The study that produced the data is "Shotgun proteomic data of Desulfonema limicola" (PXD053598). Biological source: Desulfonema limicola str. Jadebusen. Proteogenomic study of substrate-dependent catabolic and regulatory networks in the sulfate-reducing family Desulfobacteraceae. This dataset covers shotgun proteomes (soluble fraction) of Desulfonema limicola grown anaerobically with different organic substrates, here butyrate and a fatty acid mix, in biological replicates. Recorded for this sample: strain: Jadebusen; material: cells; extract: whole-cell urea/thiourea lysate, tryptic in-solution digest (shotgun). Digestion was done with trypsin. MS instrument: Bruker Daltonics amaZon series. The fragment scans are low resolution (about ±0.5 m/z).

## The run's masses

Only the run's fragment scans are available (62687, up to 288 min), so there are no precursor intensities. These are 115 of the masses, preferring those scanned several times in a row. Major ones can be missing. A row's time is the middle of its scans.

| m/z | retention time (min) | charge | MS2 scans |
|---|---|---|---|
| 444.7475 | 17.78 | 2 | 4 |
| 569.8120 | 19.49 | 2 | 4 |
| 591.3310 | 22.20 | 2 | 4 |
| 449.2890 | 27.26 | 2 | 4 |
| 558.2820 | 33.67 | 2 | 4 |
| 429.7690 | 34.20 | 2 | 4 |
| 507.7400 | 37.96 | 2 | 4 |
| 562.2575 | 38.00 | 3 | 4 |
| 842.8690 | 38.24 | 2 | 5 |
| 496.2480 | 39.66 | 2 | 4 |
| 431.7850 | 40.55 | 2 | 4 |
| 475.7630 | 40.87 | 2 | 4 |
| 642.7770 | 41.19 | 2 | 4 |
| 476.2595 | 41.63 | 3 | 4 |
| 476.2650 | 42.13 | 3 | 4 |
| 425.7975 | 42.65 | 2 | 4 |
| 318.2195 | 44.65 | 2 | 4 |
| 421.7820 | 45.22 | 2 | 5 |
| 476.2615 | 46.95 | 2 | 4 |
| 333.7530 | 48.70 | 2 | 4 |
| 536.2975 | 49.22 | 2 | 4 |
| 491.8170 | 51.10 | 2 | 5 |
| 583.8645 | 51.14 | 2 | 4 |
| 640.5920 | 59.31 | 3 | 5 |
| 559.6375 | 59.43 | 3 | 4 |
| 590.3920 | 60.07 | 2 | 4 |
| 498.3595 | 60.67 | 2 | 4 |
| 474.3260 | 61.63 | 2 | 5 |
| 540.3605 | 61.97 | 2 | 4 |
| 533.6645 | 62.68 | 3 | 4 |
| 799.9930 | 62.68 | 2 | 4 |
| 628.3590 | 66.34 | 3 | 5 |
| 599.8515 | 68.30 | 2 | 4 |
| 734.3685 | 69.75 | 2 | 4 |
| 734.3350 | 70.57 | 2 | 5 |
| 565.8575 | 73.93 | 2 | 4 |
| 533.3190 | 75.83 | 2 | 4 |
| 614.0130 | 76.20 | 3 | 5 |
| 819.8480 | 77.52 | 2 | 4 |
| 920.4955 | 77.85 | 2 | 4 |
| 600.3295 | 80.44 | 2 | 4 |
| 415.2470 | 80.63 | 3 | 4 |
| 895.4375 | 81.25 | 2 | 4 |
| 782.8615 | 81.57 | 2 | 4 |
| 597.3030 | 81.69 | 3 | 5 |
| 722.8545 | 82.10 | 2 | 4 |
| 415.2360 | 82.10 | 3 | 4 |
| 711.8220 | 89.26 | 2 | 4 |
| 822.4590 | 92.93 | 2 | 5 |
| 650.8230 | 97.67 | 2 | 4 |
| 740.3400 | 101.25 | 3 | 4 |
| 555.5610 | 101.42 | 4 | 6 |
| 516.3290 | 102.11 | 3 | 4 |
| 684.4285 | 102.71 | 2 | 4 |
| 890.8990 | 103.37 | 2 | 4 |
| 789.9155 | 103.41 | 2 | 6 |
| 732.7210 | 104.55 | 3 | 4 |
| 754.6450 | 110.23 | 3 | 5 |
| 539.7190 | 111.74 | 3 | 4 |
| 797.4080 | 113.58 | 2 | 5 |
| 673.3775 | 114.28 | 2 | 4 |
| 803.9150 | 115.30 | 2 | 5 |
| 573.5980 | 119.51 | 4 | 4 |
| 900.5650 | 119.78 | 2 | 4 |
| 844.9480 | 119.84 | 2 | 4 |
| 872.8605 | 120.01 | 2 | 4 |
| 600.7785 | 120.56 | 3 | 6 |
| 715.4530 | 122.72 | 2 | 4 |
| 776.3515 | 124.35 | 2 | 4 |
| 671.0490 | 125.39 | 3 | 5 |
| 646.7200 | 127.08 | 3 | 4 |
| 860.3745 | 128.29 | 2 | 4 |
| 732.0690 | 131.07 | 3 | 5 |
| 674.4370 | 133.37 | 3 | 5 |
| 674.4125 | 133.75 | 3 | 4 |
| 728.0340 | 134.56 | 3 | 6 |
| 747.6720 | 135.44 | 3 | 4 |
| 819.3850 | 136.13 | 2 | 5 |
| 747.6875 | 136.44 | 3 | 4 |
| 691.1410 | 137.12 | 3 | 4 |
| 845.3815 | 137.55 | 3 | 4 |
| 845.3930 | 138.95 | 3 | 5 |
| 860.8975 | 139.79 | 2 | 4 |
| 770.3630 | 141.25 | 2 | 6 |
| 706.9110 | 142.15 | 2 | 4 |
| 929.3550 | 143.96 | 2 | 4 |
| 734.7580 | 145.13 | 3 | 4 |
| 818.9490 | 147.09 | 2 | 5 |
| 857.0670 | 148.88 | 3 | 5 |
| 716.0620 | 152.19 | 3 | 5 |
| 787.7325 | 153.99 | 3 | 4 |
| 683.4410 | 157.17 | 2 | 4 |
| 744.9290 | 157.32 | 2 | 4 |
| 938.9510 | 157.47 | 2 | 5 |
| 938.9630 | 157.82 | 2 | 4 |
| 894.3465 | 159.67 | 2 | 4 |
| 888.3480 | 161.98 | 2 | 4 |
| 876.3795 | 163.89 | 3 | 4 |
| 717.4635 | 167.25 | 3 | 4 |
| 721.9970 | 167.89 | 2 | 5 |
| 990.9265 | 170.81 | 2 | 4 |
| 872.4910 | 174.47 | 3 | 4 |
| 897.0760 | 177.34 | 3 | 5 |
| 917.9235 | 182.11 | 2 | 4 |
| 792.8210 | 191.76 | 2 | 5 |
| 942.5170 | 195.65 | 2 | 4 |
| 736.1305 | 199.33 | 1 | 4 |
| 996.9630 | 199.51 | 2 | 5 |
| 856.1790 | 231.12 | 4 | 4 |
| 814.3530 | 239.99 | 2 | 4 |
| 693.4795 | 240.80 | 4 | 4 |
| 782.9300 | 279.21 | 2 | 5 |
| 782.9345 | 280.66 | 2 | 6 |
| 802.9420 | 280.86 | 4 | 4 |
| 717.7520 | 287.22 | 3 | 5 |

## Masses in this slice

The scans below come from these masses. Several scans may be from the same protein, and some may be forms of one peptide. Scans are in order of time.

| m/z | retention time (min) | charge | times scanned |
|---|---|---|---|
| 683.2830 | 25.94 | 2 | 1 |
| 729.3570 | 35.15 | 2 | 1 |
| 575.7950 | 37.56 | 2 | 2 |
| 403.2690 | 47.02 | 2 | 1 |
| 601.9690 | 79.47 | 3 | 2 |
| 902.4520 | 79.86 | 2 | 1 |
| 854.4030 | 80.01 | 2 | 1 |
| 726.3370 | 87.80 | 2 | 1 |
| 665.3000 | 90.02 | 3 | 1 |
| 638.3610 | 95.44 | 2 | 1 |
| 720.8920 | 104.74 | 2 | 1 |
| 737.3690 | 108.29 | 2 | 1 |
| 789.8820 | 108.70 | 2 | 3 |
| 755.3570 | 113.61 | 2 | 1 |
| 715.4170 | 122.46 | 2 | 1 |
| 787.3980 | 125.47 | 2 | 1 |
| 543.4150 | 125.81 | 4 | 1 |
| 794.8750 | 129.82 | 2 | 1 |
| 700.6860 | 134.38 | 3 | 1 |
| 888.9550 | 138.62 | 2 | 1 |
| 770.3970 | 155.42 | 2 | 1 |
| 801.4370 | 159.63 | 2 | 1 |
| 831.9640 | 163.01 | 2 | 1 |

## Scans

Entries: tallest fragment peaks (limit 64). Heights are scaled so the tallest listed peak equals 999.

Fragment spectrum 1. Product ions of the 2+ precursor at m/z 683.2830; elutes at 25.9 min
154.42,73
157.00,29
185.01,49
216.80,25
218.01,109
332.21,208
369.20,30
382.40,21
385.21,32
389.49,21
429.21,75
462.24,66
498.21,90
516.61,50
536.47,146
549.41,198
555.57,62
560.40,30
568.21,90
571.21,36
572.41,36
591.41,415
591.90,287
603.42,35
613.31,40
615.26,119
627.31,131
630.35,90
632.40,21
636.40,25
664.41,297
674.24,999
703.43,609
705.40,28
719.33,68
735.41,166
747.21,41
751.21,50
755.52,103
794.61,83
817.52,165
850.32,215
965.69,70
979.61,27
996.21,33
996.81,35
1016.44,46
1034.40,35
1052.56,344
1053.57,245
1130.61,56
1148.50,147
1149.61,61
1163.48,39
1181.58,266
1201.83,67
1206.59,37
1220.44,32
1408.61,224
Annotated peaks:
462.24 y_4
498.21 b_5-H2O
549.41 y_5
591.41 y_11^2
603.42 a_6
613.31 b_6-H2O
664.41 y_6
674.24 prec-H2O^2
735.41 y_7
817.52 b_8
850.32 y_8
1052.56 y_10
1053.57 y_10 iso1
1130.61 b_11-H2O
1148.50 b_11
1149.61 b_11 iso1
1163.48 y_11-H2O
1181.58 y_11
Candidate: ALESDDADSEDAK [almost certain, 99%]
From: Elongation factor Tu (tuf1, A0A975B4W2)

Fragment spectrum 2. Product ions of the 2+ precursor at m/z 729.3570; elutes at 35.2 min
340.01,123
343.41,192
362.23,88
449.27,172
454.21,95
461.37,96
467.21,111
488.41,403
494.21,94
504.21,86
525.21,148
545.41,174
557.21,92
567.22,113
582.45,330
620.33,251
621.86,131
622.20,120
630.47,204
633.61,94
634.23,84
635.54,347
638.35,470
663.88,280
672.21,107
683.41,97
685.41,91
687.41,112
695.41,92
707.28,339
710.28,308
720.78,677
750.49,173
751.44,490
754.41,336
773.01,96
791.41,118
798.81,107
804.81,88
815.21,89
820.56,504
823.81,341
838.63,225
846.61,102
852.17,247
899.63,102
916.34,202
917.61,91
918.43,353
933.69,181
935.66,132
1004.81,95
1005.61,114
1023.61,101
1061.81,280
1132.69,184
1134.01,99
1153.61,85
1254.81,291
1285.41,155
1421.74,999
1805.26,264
Annotated peaks:
362.23 y_4
449.27 y_5
454.21 b_5
525.21 b_6
545.41 y_6-H2O
567.22 y_13^2
620.33 y_7 or b_7-H2O
635.54 y_14^2
638.35 b_7
663.88 y_15^2
707.28 y_8
720.78 prec-H2O^2
751.44 b_8
820.56 y_9
838.63 b_9
933.69 y_10
1004.81 y_11
1061.81 y_12
1132.69 y_13
1153.61 b_13
1254.81 b_14
Candidate: MGHAGAIISGNSGTGK [almost certain, 99%]
From: Succinate--CoA ligase [ADP-forming] subunit alpha (sucD, A0A975GFM0)

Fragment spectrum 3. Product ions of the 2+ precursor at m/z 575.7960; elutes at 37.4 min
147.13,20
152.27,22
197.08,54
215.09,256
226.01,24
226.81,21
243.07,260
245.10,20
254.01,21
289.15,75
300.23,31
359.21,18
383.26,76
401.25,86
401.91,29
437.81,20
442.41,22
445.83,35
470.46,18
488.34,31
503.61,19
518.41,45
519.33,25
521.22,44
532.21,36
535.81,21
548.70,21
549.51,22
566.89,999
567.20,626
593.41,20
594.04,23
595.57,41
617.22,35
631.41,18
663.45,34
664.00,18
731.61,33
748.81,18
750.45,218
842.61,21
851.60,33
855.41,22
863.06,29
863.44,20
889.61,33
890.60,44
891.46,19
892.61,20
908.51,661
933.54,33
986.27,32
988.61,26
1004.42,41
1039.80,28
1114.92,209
Annotated peaks:
147.13 y_1
215.09 a_2
243.07 b_2
289.15 y_3
300.23 b_3
383.26 b_4-H2O
401.25 b_4
488.34 b_5
566.89 prec-H2O^2
663.45 y_6
750.45 y_7
851.60 y_8
908.51 y_9
933.54 b_9
1004.42 b_10
Candidate: LEGTSC[Carbamidomethyl]TIAAK [almost certain, 99%]
From: Large ribosomal subunit protein bL9 (rplI, A0A975GGI1)

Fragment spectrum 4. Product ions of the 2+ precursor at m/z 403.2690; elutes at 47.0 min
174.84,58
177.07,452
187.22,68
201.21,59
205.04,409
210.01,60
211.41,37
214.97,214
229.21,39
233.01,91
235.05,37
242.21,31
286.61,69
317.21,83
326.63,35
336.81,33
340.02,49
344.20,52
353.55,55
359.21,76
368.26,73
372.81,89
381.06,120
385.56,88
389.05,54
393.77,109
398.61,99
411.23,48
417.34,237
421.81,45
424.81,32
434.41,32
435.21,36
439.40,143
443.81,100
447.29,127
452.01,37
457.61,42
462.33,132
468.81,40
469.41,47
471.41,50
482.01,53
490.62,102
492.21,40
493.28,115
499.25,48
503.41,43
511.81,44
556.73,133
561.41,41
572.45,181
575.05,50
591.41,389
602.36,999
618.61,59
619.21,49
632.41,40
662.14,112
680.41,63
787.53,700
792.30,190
Annotated peaks: no ion series assigned
Candidate: none found

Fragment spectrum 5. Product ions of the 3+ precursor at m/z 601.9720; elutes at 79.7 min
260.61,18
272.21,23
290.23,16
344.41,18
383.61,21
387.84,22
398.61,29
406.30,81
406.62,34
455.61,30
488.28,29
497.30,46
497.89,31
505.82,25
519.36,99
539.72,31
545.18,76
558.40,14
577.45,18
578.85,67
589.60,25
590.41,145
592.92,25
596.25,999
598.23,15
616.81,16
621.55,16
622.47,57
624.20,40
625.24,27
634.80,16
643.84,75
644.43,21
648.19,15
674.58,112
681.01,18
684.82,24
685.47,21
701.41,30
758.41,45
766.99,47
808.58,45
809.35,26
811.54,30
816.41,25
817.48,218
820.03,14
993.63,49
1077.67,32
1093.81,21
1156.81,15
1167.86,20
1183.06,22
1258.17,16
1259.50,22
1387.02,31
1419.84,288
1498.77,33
Annotated peaks:
383.61 b_8^2
406.30 y_6^2
497.30 b_10^2
519.36 y_4
578.85 b_11^2
596.25 prec-H2O^3
674.58 y_11^2
701.41 y_12-H2O^2
766.99 y_13^2
808.58 y_14-H2O^2
811.54 y_6
817.48 y_14^2
993.63 b_10
1156.81 b_11
1419.84 y_12
Candidate: GITIATAHVEYETENR [almost certain, 99%]
From: Elongation factor Tu (tuf1, A0A975B4W2)

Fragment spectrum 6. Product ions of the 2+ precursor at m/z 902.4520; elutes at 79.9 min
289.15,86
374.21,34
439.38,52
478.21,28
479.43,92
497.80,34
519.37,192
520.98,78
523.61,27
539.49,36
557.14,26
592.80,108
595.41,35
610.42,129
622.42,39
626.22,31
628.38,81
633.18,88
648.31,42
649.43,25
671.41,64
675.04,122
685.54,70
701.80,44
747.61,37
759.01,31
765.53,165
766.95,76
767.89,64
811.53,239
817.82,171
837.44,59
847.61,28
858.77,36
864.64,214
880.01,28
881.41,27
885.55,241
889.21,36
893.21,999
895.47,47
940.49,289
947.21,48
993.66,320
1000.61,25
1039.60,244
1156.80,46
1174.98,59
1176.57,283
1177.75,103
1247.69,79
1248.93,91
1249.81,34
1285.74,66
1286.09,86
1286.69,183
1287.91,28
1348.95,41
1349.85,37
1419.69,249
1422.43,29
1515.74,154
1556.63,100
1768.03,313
The same neutral mass as scan 5, at another charge and at about the same time. Recurring here: that scan's b_10, b_11, y_4, y_6, y_11^2, y_12, y_13^2 and y_14^2.
Annotated peaks:
289.15 y_2
439.38 b_5-NH3
519.37 y_4
539.49 b_6-H2O
610.42 b_7-H2O
628.38 b_7
648.31 y_5
675.04 y_11^2
747.61 b_8-H2O
765.53 b_8
766.95 y_13^2
811.53 y_6
817.82 y_14^2
864.64 b_9
893.21 prec-H2O^2
940.49 y_7
993.66 b_10
1039.60 y_8
1156.80 b_11
1176.57 y_9
1177.75 y_9 iso1
1247.69 y_10
1285.74 b_12
1419.69 y_12
1515.74 b_14
Candidate: GITIATAHVEYETENR [almost certain, 99%]
From: Elongation factor Tu (tuf1, A0A975B4W2)

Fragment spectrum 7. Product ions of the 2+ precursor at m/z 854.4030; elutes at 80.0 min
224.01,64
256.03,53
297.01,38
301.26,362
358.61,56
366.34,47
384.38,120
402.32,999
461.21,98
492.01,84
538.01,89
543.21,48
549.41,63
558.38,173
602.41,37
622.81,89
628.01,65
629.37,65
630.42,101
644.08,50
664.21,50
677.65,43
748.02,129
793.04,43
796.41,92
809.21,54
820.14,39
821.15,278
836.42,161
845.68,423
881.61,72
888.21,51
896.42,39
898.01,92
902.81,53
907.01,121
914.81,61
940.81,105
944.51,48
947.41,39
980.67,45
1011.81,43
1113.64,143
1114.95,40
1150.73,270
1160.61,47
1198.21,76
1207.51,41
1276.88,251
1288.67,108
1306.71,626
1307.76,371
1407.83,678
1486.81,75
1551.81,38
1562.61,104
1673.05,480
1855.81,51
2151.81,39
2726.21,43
Annotated peaks:
301.26 y_3
384.38 y_4-H2O
402.32 y_4
558.38 y_6
629.37 y_7
845.68 prec-H2O^2
881.61 b_8
980.67 b_9
1113.64 y_12
1150.73 b_11
1207.51 b_12
1276.88 y_13
1288.67 b_13-H2O
1306.71 b_13
1307.76 b_13 iso1
1407.83 b_14
1486.81 b_15-H2O
Candidate: AC[Carbamidomethyl]AEYGTQVVAGVTPGK [almost certain, 99%]
From: Succinate--CoA ligase [ADP-forming] subunit alpha (sucD, A0A975GFM0)

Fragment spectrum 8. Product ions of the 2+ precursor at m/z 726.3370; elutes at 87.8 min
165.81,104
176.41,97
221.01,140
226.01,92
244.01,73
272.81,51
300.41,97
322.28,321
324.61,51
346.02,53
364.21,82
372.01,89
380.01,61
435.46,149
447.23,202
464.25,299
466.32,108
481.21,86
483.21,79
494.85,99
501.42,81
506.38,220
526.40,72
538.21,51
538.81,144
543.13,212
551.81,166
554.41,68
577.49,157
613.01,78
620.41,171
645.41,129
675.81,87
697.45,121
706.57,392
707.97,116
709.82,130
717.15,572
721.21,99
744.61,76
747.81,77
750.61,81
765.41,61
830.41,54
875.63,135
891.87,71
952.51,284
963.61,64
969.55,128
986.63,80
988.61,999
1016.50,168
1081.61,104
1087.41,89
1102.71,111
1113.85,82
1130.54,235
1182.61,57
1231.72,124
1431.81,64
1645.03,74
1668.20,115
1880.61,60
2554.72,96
Annotated peaks:
221.01 b_2
322.28 y_2 or a_3
435.46 y_3
447.23 b_4-NH3
464.25 b_4
494.85 y_9^2
506.38 y_4
543.13 b_5-H2O or y_10-H2O^2
551.81 y_10^2
577.49 y_5
706.57 y_6
717.15 prec-H2O^2
875.63 b_8
988.61 y_9
1102.71 y_10
1130.54 b_11
1231.72 y_11
Candidate: YGENPGQEAALFR [almost certain, 99%]
From: Bifunctional purine biosynthesis protein (purH, A0A975B8E9)

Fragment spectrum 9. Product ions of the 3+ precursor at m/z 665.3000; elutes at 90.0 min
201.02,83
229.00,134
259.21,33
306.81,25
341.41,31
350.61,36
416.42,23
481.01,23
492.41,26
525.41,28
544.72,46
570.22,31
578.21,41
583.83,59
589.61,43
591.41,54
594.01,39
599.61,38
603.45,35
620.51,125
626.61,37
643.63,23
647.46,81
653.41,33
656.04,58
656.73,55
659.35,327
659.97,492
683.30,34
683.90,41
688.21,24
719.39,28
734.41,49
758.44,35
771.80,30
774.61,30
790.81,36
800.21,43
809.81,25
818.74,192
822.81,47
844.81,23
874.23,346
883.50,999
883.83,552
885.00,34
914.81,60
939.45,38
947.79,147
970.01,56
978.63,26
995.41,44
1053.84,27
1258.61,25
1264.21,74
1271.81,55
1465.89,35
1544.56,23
Annotated peaks:
201.02 a_2
229.00 b_2
416.42 y_3
647.46 y_10^2
659.35 prec-H2O^3
818.74 y_14^2
883.50 y_15^2
947.79 y_16^2
1465.89 y_12
Candidate: VEEGNTAMDFEPEELKR [highly likely, 90%]
From: Elongation factor G (fusA2, A0A975GGN0)

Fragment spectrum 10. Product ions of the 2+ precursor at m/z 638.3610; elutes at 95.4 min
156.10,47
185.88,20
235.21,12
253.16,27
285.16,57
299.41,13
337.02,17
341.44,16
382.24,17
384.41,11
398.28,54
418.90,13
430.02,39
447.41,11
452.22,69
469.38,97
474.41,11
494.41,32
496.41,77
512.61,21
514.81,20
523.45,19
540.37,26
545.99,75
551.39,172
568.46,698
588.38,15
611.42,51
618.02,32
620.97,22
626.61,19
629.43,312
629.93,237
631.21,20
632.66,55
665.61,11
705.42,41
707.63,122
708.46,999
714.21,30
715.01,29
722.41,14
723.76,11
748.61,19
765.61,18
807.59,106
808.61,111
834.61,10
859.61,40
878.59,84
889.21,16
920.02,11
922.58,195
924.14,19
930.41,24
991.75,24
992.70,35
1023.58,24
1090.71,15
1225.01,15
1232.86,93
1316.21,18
Annotated peaks:
156.10 y_1
253.16 y_2
285.16 b_3
398.28 b_4
452.22 b_5-NH3
469.38 b_5
496.41 y_10^2
540.37 a_6
545.99 y_11^2
551.39 b_6-NH3
568.46 b_6
611.42 y_6
629.43 prec-H2O^2
705.42 b_8-NH3
708.46 y_7
807.59 y_8
878.59 y_9
922.58 b_10
991.75 y_10
1023.58 b_11
Candidate: GQVIAVPGSITPH [almost certain, 99%]
From: Elongation factor Tu (tuf1, A0A975B4W2)

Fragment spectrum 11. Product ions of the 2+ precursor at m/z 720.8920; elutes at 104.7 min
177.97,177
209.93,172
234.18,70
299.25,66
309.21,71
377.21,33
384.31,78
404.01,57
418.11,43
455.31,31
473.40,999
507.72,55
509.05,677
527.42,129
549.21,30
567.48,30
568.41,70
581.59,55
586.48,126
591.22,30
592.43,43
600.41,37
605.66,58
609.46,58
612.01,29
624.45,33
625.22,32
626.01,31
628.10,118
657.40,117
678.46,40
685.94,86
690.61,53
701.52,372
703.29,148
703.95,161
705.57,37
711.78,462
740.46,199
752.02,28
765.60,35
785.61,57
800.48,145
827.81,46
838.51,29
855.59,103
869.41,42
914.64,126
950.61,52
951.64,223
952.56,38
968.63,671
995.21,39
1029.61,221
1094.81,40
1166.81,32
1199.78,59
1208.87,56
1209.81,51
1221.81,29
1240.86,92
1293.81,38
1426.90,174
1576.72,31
Annotated peaks:
234.18 y_2
299.25 b_4
384.31 a_5
455.31 y_5-H2O
473.40 y_5
527.42 b_6
568.41 y_6-H2O
586.48 y_6
600.41 y_12^2
624.45 b_7-NH3
701.52 y_7
711.78 prec-H2O^2
740.46 b_8
800.48 y_8
838.51 b_9-NH3
855.59 b_9
914.64 y_9
950.61 b_10-H2O
951.64 b_10-NH3
952.56 b_10-NH3 iso1
968.63 b_10
1029.61 y_10
1199.78 y_12
Candidate: AGIGLDNVDIPAASK [almost certain, 99%]
From: D-3-phosphoglycerate dehydrogenase (serA1, A0A975B6E4)

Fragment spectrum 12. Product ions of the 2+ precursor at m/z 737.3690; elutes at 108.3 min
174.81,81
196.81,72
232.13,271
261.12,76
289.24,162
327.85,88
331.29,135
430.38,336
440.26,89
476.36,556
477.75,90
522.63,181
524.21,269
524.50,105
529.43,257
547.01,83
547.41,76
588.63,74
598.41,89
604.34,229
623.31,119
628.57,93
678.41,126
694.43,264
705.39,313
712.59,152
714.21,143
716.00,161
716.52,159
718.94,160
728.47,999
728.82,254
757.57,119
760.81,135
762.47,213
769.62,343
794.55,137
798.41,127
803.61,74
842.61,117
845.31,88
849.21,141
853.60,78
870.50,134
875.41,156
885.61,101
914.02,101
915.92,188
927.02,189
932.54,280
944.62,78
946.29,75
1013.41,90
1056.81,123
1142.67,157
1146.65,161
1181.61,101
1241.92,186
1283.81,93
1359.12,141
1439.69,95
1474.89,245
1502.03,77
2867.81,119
Annotated peaks:
524.50 b_5-H2O
547.41 y_4
604.34 y_5
623.31 y_12^2
694.43 b_7-H2O
705.39 y_6
712.59 b_7
728.47 prec-H2O^2
762.47 y_7
769.62 b_8
842.61 a_9
853.60 b_9-NH3
870.50 b_9
875.41 y_8
932.54 y_9
1056.81 b_11
1146.65 y_11
Candidate: DLVTIGIGTGEQDR [almost certain, 99%]
From: Bifunctional purine biosynthesis protein (purH, A0A975B8E9)

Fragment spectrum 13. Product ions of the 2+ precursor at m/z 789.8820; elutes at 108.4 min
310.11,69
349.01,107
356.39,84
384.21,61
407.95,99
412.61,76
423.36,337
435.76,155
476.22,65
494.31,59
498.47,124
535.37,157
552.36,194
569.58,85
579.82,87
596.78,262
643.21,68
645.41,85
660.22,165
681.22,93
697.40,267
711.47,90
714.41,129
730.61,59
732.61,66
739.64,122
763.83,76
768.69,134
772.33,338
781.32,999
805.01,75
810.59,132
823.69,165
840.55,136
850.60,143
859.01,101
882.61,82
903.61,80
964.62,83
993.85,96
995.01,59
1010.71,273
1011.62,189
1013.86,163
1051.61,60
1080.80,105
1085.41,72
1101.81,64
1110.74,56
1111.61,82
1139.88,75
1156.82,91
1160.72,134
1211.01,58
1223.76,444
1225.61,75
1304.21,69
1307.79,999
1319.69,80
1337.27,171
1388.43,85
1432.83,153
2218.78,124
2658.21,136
Annotated peaks:
356.39 b_4
423.36 y_3
494.31 y_4
552.36 b_6-NH3
569.58 b_6
697.40 y_12^2
711.47 b_7-H2O
781.32 prec-H2O^2
840.55 b_8-H2O
850.60 y_7
1010.71 y_8
1011.62 y_8 iso1
1156.82 b_11
1223.76 y_10
1319.69 b_12
1432.83 b_13
Candidate: ANGINVC[Carbamidomethyl]ENLAYLK [almost certain, 99%]
From: Succinate--CoA ligase [ADP-forming] subunit alpha (sucD, A0A975GFM0)

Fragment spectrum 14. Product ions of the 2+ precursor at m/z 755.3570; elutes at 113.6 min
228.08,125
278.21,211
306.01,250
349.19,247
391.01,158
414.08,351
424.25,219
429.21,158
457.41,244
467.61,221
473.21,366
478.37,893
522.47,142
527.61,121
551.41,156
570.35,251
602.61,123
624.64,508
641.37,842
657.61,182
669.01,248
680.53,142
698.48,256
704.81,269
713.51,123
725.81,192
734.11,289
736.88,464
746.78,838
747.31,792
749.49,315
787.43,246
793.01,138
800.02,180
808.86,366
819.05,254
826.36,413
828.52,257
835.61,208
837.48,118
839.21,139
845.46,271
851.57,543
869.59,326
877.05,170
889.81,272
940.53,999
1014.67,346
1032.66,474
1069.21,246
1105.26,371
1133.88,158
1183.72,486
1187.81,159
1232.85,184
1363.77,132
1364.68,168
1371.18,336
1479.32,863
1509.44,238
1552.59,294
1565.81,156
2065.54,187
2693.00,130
Annotated peaks:
228.08 b_3
278.21 y_2
349.19 y_3
424.25 b_5-NH3
478.37 y_4
570.35 b_6
641.37 y_5 or b_7
698.48 y_12^2
746.78 prec-H2O^2
747.31 prec-NH3^2
851.57 b_9-H2O
869.59 y_7 or b_9
940.53 y_8
1014.67 b_10-H2O
1032.66 b_10
1183.72 y_10
1232.85 b_12
1363.77 b_13
Candidate: GGIVNEADLYEAMK [almost certain, 99%]
From: D-3-phosphoglycerate dehydrogenase (serA1, A0A975B6E4)

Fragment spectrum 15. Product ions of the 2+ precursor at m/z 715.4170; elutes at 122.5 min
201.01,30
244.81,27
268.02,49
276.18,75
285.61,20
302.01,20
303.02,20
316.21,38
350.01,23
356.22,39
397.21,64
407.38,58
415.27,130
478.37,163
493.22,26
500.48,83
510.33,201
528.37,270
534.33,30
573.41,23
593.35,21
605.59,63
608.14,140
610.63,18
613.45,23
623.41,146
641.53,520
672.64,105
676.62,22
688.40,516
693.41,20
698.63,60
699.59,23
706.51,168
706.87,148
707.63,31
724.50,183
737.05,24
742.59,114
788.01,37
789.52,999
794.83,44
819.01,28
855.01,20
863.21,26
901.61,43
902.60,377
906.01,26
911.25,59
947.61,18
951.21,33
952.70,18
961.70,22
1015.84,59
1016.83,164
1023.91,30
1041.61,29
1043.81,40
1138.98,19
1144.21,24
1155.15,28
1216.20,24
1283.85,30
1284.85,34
Annotated peaks:
276.18 y_2
397.21 b_4-H2O
407.38 y_3
415.27 b_4
478.37 y_4
500.48 a_5
510.33 b_5-H2O
528.37 b_5
573.41 y_5-H2O
613.45 a_6
623.41 b_6-H2O
641.53 b_6
688.40 y_6
706.51 prec-H2O^2
724.50 b_7-H2O
742.59 b_7
789.52 y_7
902.60 y_8
952.70 b_9
1283.85 b_12
Candidate: ITAELITPIAMEK [almost certain, 99%]
From: Elongation factor Tu (tuf1, A0A975B4W2)

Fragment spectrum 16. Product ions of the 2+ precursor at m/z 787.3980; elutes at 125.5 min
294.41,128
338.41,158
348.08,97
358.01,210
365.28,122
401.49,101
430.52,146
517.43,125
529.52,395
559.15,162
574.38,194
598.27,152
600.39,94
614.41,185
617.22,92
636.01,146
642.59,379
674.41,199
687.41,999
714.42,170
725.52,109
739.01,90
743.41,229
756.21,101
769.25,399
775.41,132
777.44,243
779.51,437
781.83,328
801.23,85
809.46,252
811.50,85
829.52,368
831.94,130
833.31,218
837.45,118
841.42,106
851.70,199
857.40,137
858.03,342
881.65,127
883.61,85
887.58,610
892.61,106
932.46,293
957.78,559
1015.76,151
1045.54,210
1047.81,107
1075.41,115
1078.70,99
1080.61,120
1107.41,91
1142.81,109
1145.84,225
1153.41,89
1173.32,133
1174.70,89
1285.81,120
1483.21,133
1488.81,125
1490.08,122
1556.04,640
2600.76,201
Annotated peaks:
401.49 y_3
529.52 y_4
642.59 y_5
687.41 b_6
887.58 y_8
932.46 b_9
1015.76 y_9
1045.54 b_10
Candidate: C[Carbamidomethyl]IGVEQGGMLQIIR [almost certain, 99%]
From: Large ribosomal subunit protein bL25 (rplY, A0A975GFX0)

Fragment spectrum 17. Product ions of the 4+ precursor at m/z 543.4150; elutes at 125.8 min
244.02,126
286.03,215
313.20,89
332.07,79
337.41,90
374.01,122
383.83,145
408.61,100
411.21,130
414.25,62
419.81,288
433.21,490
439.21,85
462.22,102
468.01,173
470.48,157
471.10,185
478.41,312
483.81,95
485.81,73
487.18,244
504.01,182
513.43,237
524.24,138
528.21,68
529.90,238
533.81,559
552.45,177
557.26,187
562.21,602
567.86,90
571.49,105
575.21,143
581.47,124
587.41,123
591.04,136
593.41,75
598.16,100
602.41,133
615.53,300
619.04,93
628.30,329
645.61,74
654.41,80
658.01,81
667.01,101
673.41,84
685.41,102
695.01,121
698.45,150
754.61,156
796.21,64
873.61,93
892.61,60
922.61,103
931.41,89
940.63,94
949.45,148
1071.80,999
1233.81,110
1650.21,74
Annotated peaks: no ion series assigned
Candidate: no peptide assigned

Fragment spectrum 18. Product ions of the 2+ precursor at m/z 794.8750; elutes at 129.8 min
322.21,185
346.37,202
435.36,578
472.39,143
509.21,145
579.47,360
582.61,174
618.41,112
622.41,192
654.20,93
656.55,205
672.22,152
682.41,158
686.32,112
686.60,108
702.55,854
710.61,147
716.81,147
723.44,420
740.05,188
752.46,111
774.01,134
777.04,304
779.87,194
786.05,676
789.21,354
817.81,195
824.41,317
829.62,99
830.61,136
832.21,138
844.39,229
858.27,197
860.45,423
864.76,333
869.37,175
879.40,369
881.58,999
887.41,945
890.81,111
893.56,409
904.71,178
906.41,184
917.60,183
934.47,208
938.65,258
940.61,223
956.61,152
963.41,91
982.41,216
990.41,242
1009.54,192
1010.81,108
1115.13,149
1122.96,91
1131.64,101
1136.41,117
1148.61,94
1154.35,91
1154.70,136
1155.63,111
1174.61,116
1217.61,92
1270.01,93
Annotated peaks:
322.21 y_2
346.37 b_3
435.36 y_3
509.21 b_4
622.41 y_10^2
654.20 b_5-H2O
672.22 b_5
702.55 y_6
786.05 prec-H2O^2
830.61 y_7
869.37 b_7-H2O
887.41 b_7
917.60 y_8
1154.70 b_10
1155.63 b_10 iso1
Candidate: DDDYYSQPGILFR [almost certain, 99%]
From: Catalase (katA, A0A975BAE3)

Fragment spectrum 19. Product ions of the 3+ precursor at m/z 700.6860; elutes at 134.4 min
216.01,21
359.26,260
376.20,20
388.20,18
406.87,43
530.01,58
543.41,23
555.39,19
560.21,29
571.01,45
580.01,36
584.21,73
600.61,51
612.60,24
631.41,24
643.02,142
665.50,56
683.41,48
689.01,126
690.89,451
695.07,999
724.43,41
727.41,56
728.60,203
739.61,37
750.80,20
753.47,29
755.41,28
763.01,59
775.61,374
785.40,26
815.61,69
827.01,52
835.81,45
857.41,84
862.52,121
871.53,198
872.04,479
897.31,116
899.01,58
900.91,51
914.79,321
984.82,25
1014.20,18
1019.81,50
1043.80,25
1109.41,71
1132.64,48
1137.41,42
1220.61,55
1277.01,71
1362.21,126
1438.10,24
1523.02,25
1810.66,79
Annotated peaks:
359.26 y_3
543.41 y_5
560.21 b_5
643.02 b_12^2
695.07 prec-H2O^3
827.01 b_16-H2O^2
835.81 b_16^2
857.41 b_8
862.52 b_17-H2O^2
871.53 b_17^2
872.04 y_17^2
897.31 y_9-H2O
914.79 b_18^2
Candidate: YHGMAPTVSQIVSEGLASPR [almost certain, 99%]
From: Tryptophan synthase beta chain (trpB1, A0A975B684)

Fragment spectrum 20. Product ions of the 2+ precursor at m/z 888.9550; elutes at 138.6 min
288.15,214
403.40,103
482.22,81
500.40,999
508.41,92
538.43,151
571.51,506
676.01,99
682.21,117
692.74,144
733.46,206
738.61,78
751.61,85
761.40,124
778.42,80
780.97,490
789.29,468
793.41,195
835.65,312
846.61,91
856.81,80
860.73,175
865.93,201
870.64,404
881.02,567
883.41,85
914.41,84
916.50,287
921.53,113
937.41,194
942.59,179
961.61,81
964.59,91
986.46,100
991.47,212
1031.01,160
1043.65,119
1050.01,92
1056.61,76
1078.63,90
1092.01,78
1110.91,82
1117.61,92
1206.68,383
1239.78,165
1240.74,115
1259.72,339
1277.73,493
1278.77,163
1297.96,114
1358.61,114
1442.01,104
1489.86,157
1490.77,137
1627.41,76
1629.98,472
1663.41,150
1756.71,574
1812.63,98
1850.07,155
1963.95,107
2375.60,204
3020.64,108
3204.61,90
Annotated peaks:
288.15 y_2
403.40 y_3
500.40 y_4
538.43 b_6
571.51 y_5
789.29 y_14^2
835.65 y_7
942.59 b_9
1043.65 b_10
1206.68 b_11
1239.78 y_10
1240.74 y_10 iso1
1259.72 b_12-H2O
1277.73 b_12
1278.77 b_12 iso1
1489.86 b_14
1490.77 b_14 iso1
Candidate: AQGPLAEFQTYAPDLR [almost certain, 98%]
From: Elongation factor G (fusA2, A0A975GGN0)

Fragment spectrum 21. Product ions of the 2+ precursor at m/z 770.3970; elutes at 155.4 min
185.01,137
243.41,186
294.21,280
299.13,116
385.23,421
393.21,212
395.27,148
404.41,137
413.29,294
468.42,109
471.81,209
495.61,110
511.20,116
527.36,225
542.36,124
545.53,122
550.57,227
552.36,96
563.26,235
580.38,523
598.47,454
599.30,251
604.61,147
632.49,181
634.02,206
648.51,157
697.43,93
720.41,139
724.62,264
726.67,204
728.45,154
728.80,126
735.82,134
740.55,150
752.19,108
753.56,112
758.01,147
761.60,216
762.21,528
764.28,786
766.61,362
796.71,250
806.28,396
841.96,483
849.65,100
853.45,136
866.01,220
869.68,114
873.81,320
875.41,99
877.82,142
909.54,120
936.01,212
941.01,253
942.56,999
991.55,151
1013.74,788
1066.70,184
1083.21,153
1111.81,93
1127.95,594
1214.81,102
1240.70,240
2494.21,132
Annotated peaks:
185.01 b_2
294.21 y_2
385.23 a_4
393.21 y_3
395.27 b_4-H2O
413.29 b_4
471.81 y_8^2
527.36 b_5
580.38 b_6-H2O
598.47 b_6
761.60 prec-H2O^2
942.56 y_8
1013.74 y_9
1127.95 y_10
1240.70 y_11
Candidate: SPDINAPFSAFVFK [almost certain, 99%]
From: Elongation factor G (fusA2, A0A975GGN0)

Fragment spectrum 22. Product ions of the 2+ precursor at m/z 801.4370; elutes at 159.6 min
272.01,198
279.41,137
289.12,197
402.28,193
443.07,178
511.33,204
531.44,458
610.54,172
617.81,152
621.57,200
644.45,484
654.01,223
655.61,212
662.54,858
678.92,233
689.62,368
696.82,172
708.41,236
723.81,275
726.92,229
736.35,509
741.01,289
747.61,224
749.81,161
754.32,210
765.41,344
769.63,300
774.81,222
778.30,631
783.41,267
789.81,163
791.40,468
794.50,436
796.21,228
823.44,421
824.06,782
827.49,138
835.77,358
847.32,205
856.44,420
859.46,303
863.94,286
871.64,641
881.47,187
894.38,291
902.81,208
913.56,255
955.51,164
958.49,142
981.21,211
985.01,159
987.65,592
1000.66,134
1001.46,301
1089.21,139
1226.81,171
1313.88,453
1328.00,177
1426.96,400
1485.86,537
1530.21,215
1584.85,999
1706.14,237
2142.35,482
Annotated peaks:
279.41 b_2
402.28 y_3
531.44 y_4
644.45 y_5
662.54 y_12^2
859.46 b_8
871.64 y_8
958.49 b_9
1000.66 y_9
1226.81 y_11
1313.88 b_12
Candidate: DYPLIEAGVLELNR [almost certain, 99%]
From: Catalase (katA, A0A975BAE3)

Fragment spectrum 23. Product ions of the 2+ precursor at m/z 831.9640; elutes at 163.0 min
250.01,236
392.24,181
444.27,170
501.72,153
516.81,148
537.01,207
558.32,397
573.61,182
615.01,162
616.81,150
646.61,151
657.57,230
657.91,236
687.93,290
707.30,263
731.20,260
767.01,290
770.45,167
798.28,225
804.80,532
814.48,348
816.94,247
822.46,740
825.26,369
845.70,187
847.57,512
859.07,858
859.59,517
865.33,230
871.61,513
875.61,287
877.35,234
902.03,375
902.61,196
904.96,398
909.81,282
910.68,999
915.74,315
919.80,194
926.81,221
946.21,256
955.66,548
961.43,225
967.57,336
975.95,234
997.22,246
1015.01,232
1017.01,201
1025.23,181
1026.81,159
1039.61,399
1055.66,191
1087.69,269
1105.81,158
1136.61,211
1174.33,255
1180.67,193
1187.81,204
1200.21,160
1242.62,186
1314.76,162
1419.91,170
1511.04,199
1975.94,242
Annotated peaks:
444.27 y_4 or b_5-NH3
558.32 y_6
657.57 y_7
707.30 b_7
770.45 y_8
822.46 b_8
1055.66 y_11
1087.69 b_11-H2O
1105.81 b_11
1419.91 b_15
Candidate: GAGFQFVDAIVGGSIPK [almost certain, 99%]
From: Elongation factor G (fusA2, A0A975GGN0)

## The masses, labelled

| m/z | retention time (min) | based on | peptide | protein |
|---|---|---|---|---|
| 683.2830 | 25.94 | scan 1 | ALESDDADSEDAK | tuf1 |
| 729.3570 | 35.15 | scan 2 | MGHAGAIISGNSGTGK | sucD |
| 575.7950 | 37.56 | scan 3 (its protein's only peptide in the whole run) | LEGTSC[Carbamidomethyl]TIAAK | rplI (rests on one peptide) |
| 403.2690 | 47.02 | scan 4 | unknown | - |
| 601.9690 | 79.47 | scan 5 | GITIATAHVEYETENR | tuf1 |
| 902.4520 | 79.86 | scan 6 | GITIATAHVEYETENR | tuf1 |
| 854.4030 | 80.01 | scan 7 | AC[Carbamidomethyl]AEYGTQVVAGVTPGK | sucD |
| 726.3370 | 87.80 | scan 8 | YGENPGQEAALFR | purH |
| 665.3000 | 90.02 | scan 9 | VEEGNTAMDFEPEELKR | fusA2 |
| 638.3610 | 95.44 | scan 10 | GQVIAVPGSITPH | tuf1 |
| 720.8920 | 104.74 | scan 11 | AGIGLDNVDIPAASK | serA1 |
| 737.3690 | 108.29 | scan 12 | DLVTIGIGTGEQDR | purH |
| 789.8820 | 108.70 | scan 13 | ANGINVC[Carbamidomethyl]ENLAYLK | sucD |
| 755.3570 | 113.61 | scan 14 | GGIVNEADLYEAMK | serA1 |
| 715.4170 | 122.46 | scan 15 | ITAELITPIAMEK | tuf1 |
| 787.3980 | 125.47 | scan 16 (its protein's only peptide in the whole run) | C[Carbamidomethyl]IGVEQGGMLQIIR | rplY (rests on one peptide) |
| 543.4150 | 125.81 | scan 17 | unknown | - |
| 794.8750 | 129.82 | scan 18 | DDDYYSQPGILFR | katA |
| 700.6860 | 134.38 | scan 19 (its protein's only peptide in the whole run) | YHGMAPTVSQIVSEGLASPR | trpB1 (rests on one peptide) |
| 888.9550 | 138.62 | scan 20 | AQGPLAEFQTYAPDLR | fusA2 |
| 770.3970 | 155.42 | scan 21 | SPDINAPFSAFVFK | fusA2 |
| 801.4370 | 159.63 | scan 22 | DYPLIEAGVLELNR | katA |
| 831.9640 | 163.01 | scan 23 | GAGFQFVDAIVGGSIPK | fusA2 |

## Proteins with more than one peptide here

- Scans 1, 5, 6, 10 and 15: 4 peptides of Elongation factor Tu (tuf1, A0A975B4W2). These scans cover residues 60-75, 178-190, 293-305 and 362-374 of its 397 residues.
- Scans 2, 7 and 13: 3 peptides of Succinate--CoA ligase [ADP-forming] subunit alpha (sucD, A0A975GFM0). These scans cover residues 27-43, 245-260 and 268-281 of its 289 residues.
- Scans 8 and 12: 2 peptides of Bifunctional purine biosynthesis protein (purH, A0A975B8E9). These scans cover residues 52-64 and 291-304 of its 416 residues.
- Scans 9, 20, 21 and 23: 4 peptides of Elongation factor G (fusA2, A0A975GGN0). These scans cover residues 41-57, 298-311, 515-531 and 640-655 of its 692 residues.
- Scans 11 and 14: 2 peptides of D-3-phosphoglycerate dehydrogenase (serA1, A0A975B6E4). These scans cover residues 71-85 and 232-245 of its 526 residues.
- Scans 18 and 22: 2 peptides of Catalase (katA, A0A975BAE3). These scans cover residues 287-300 and 416-428 of its 483 residues.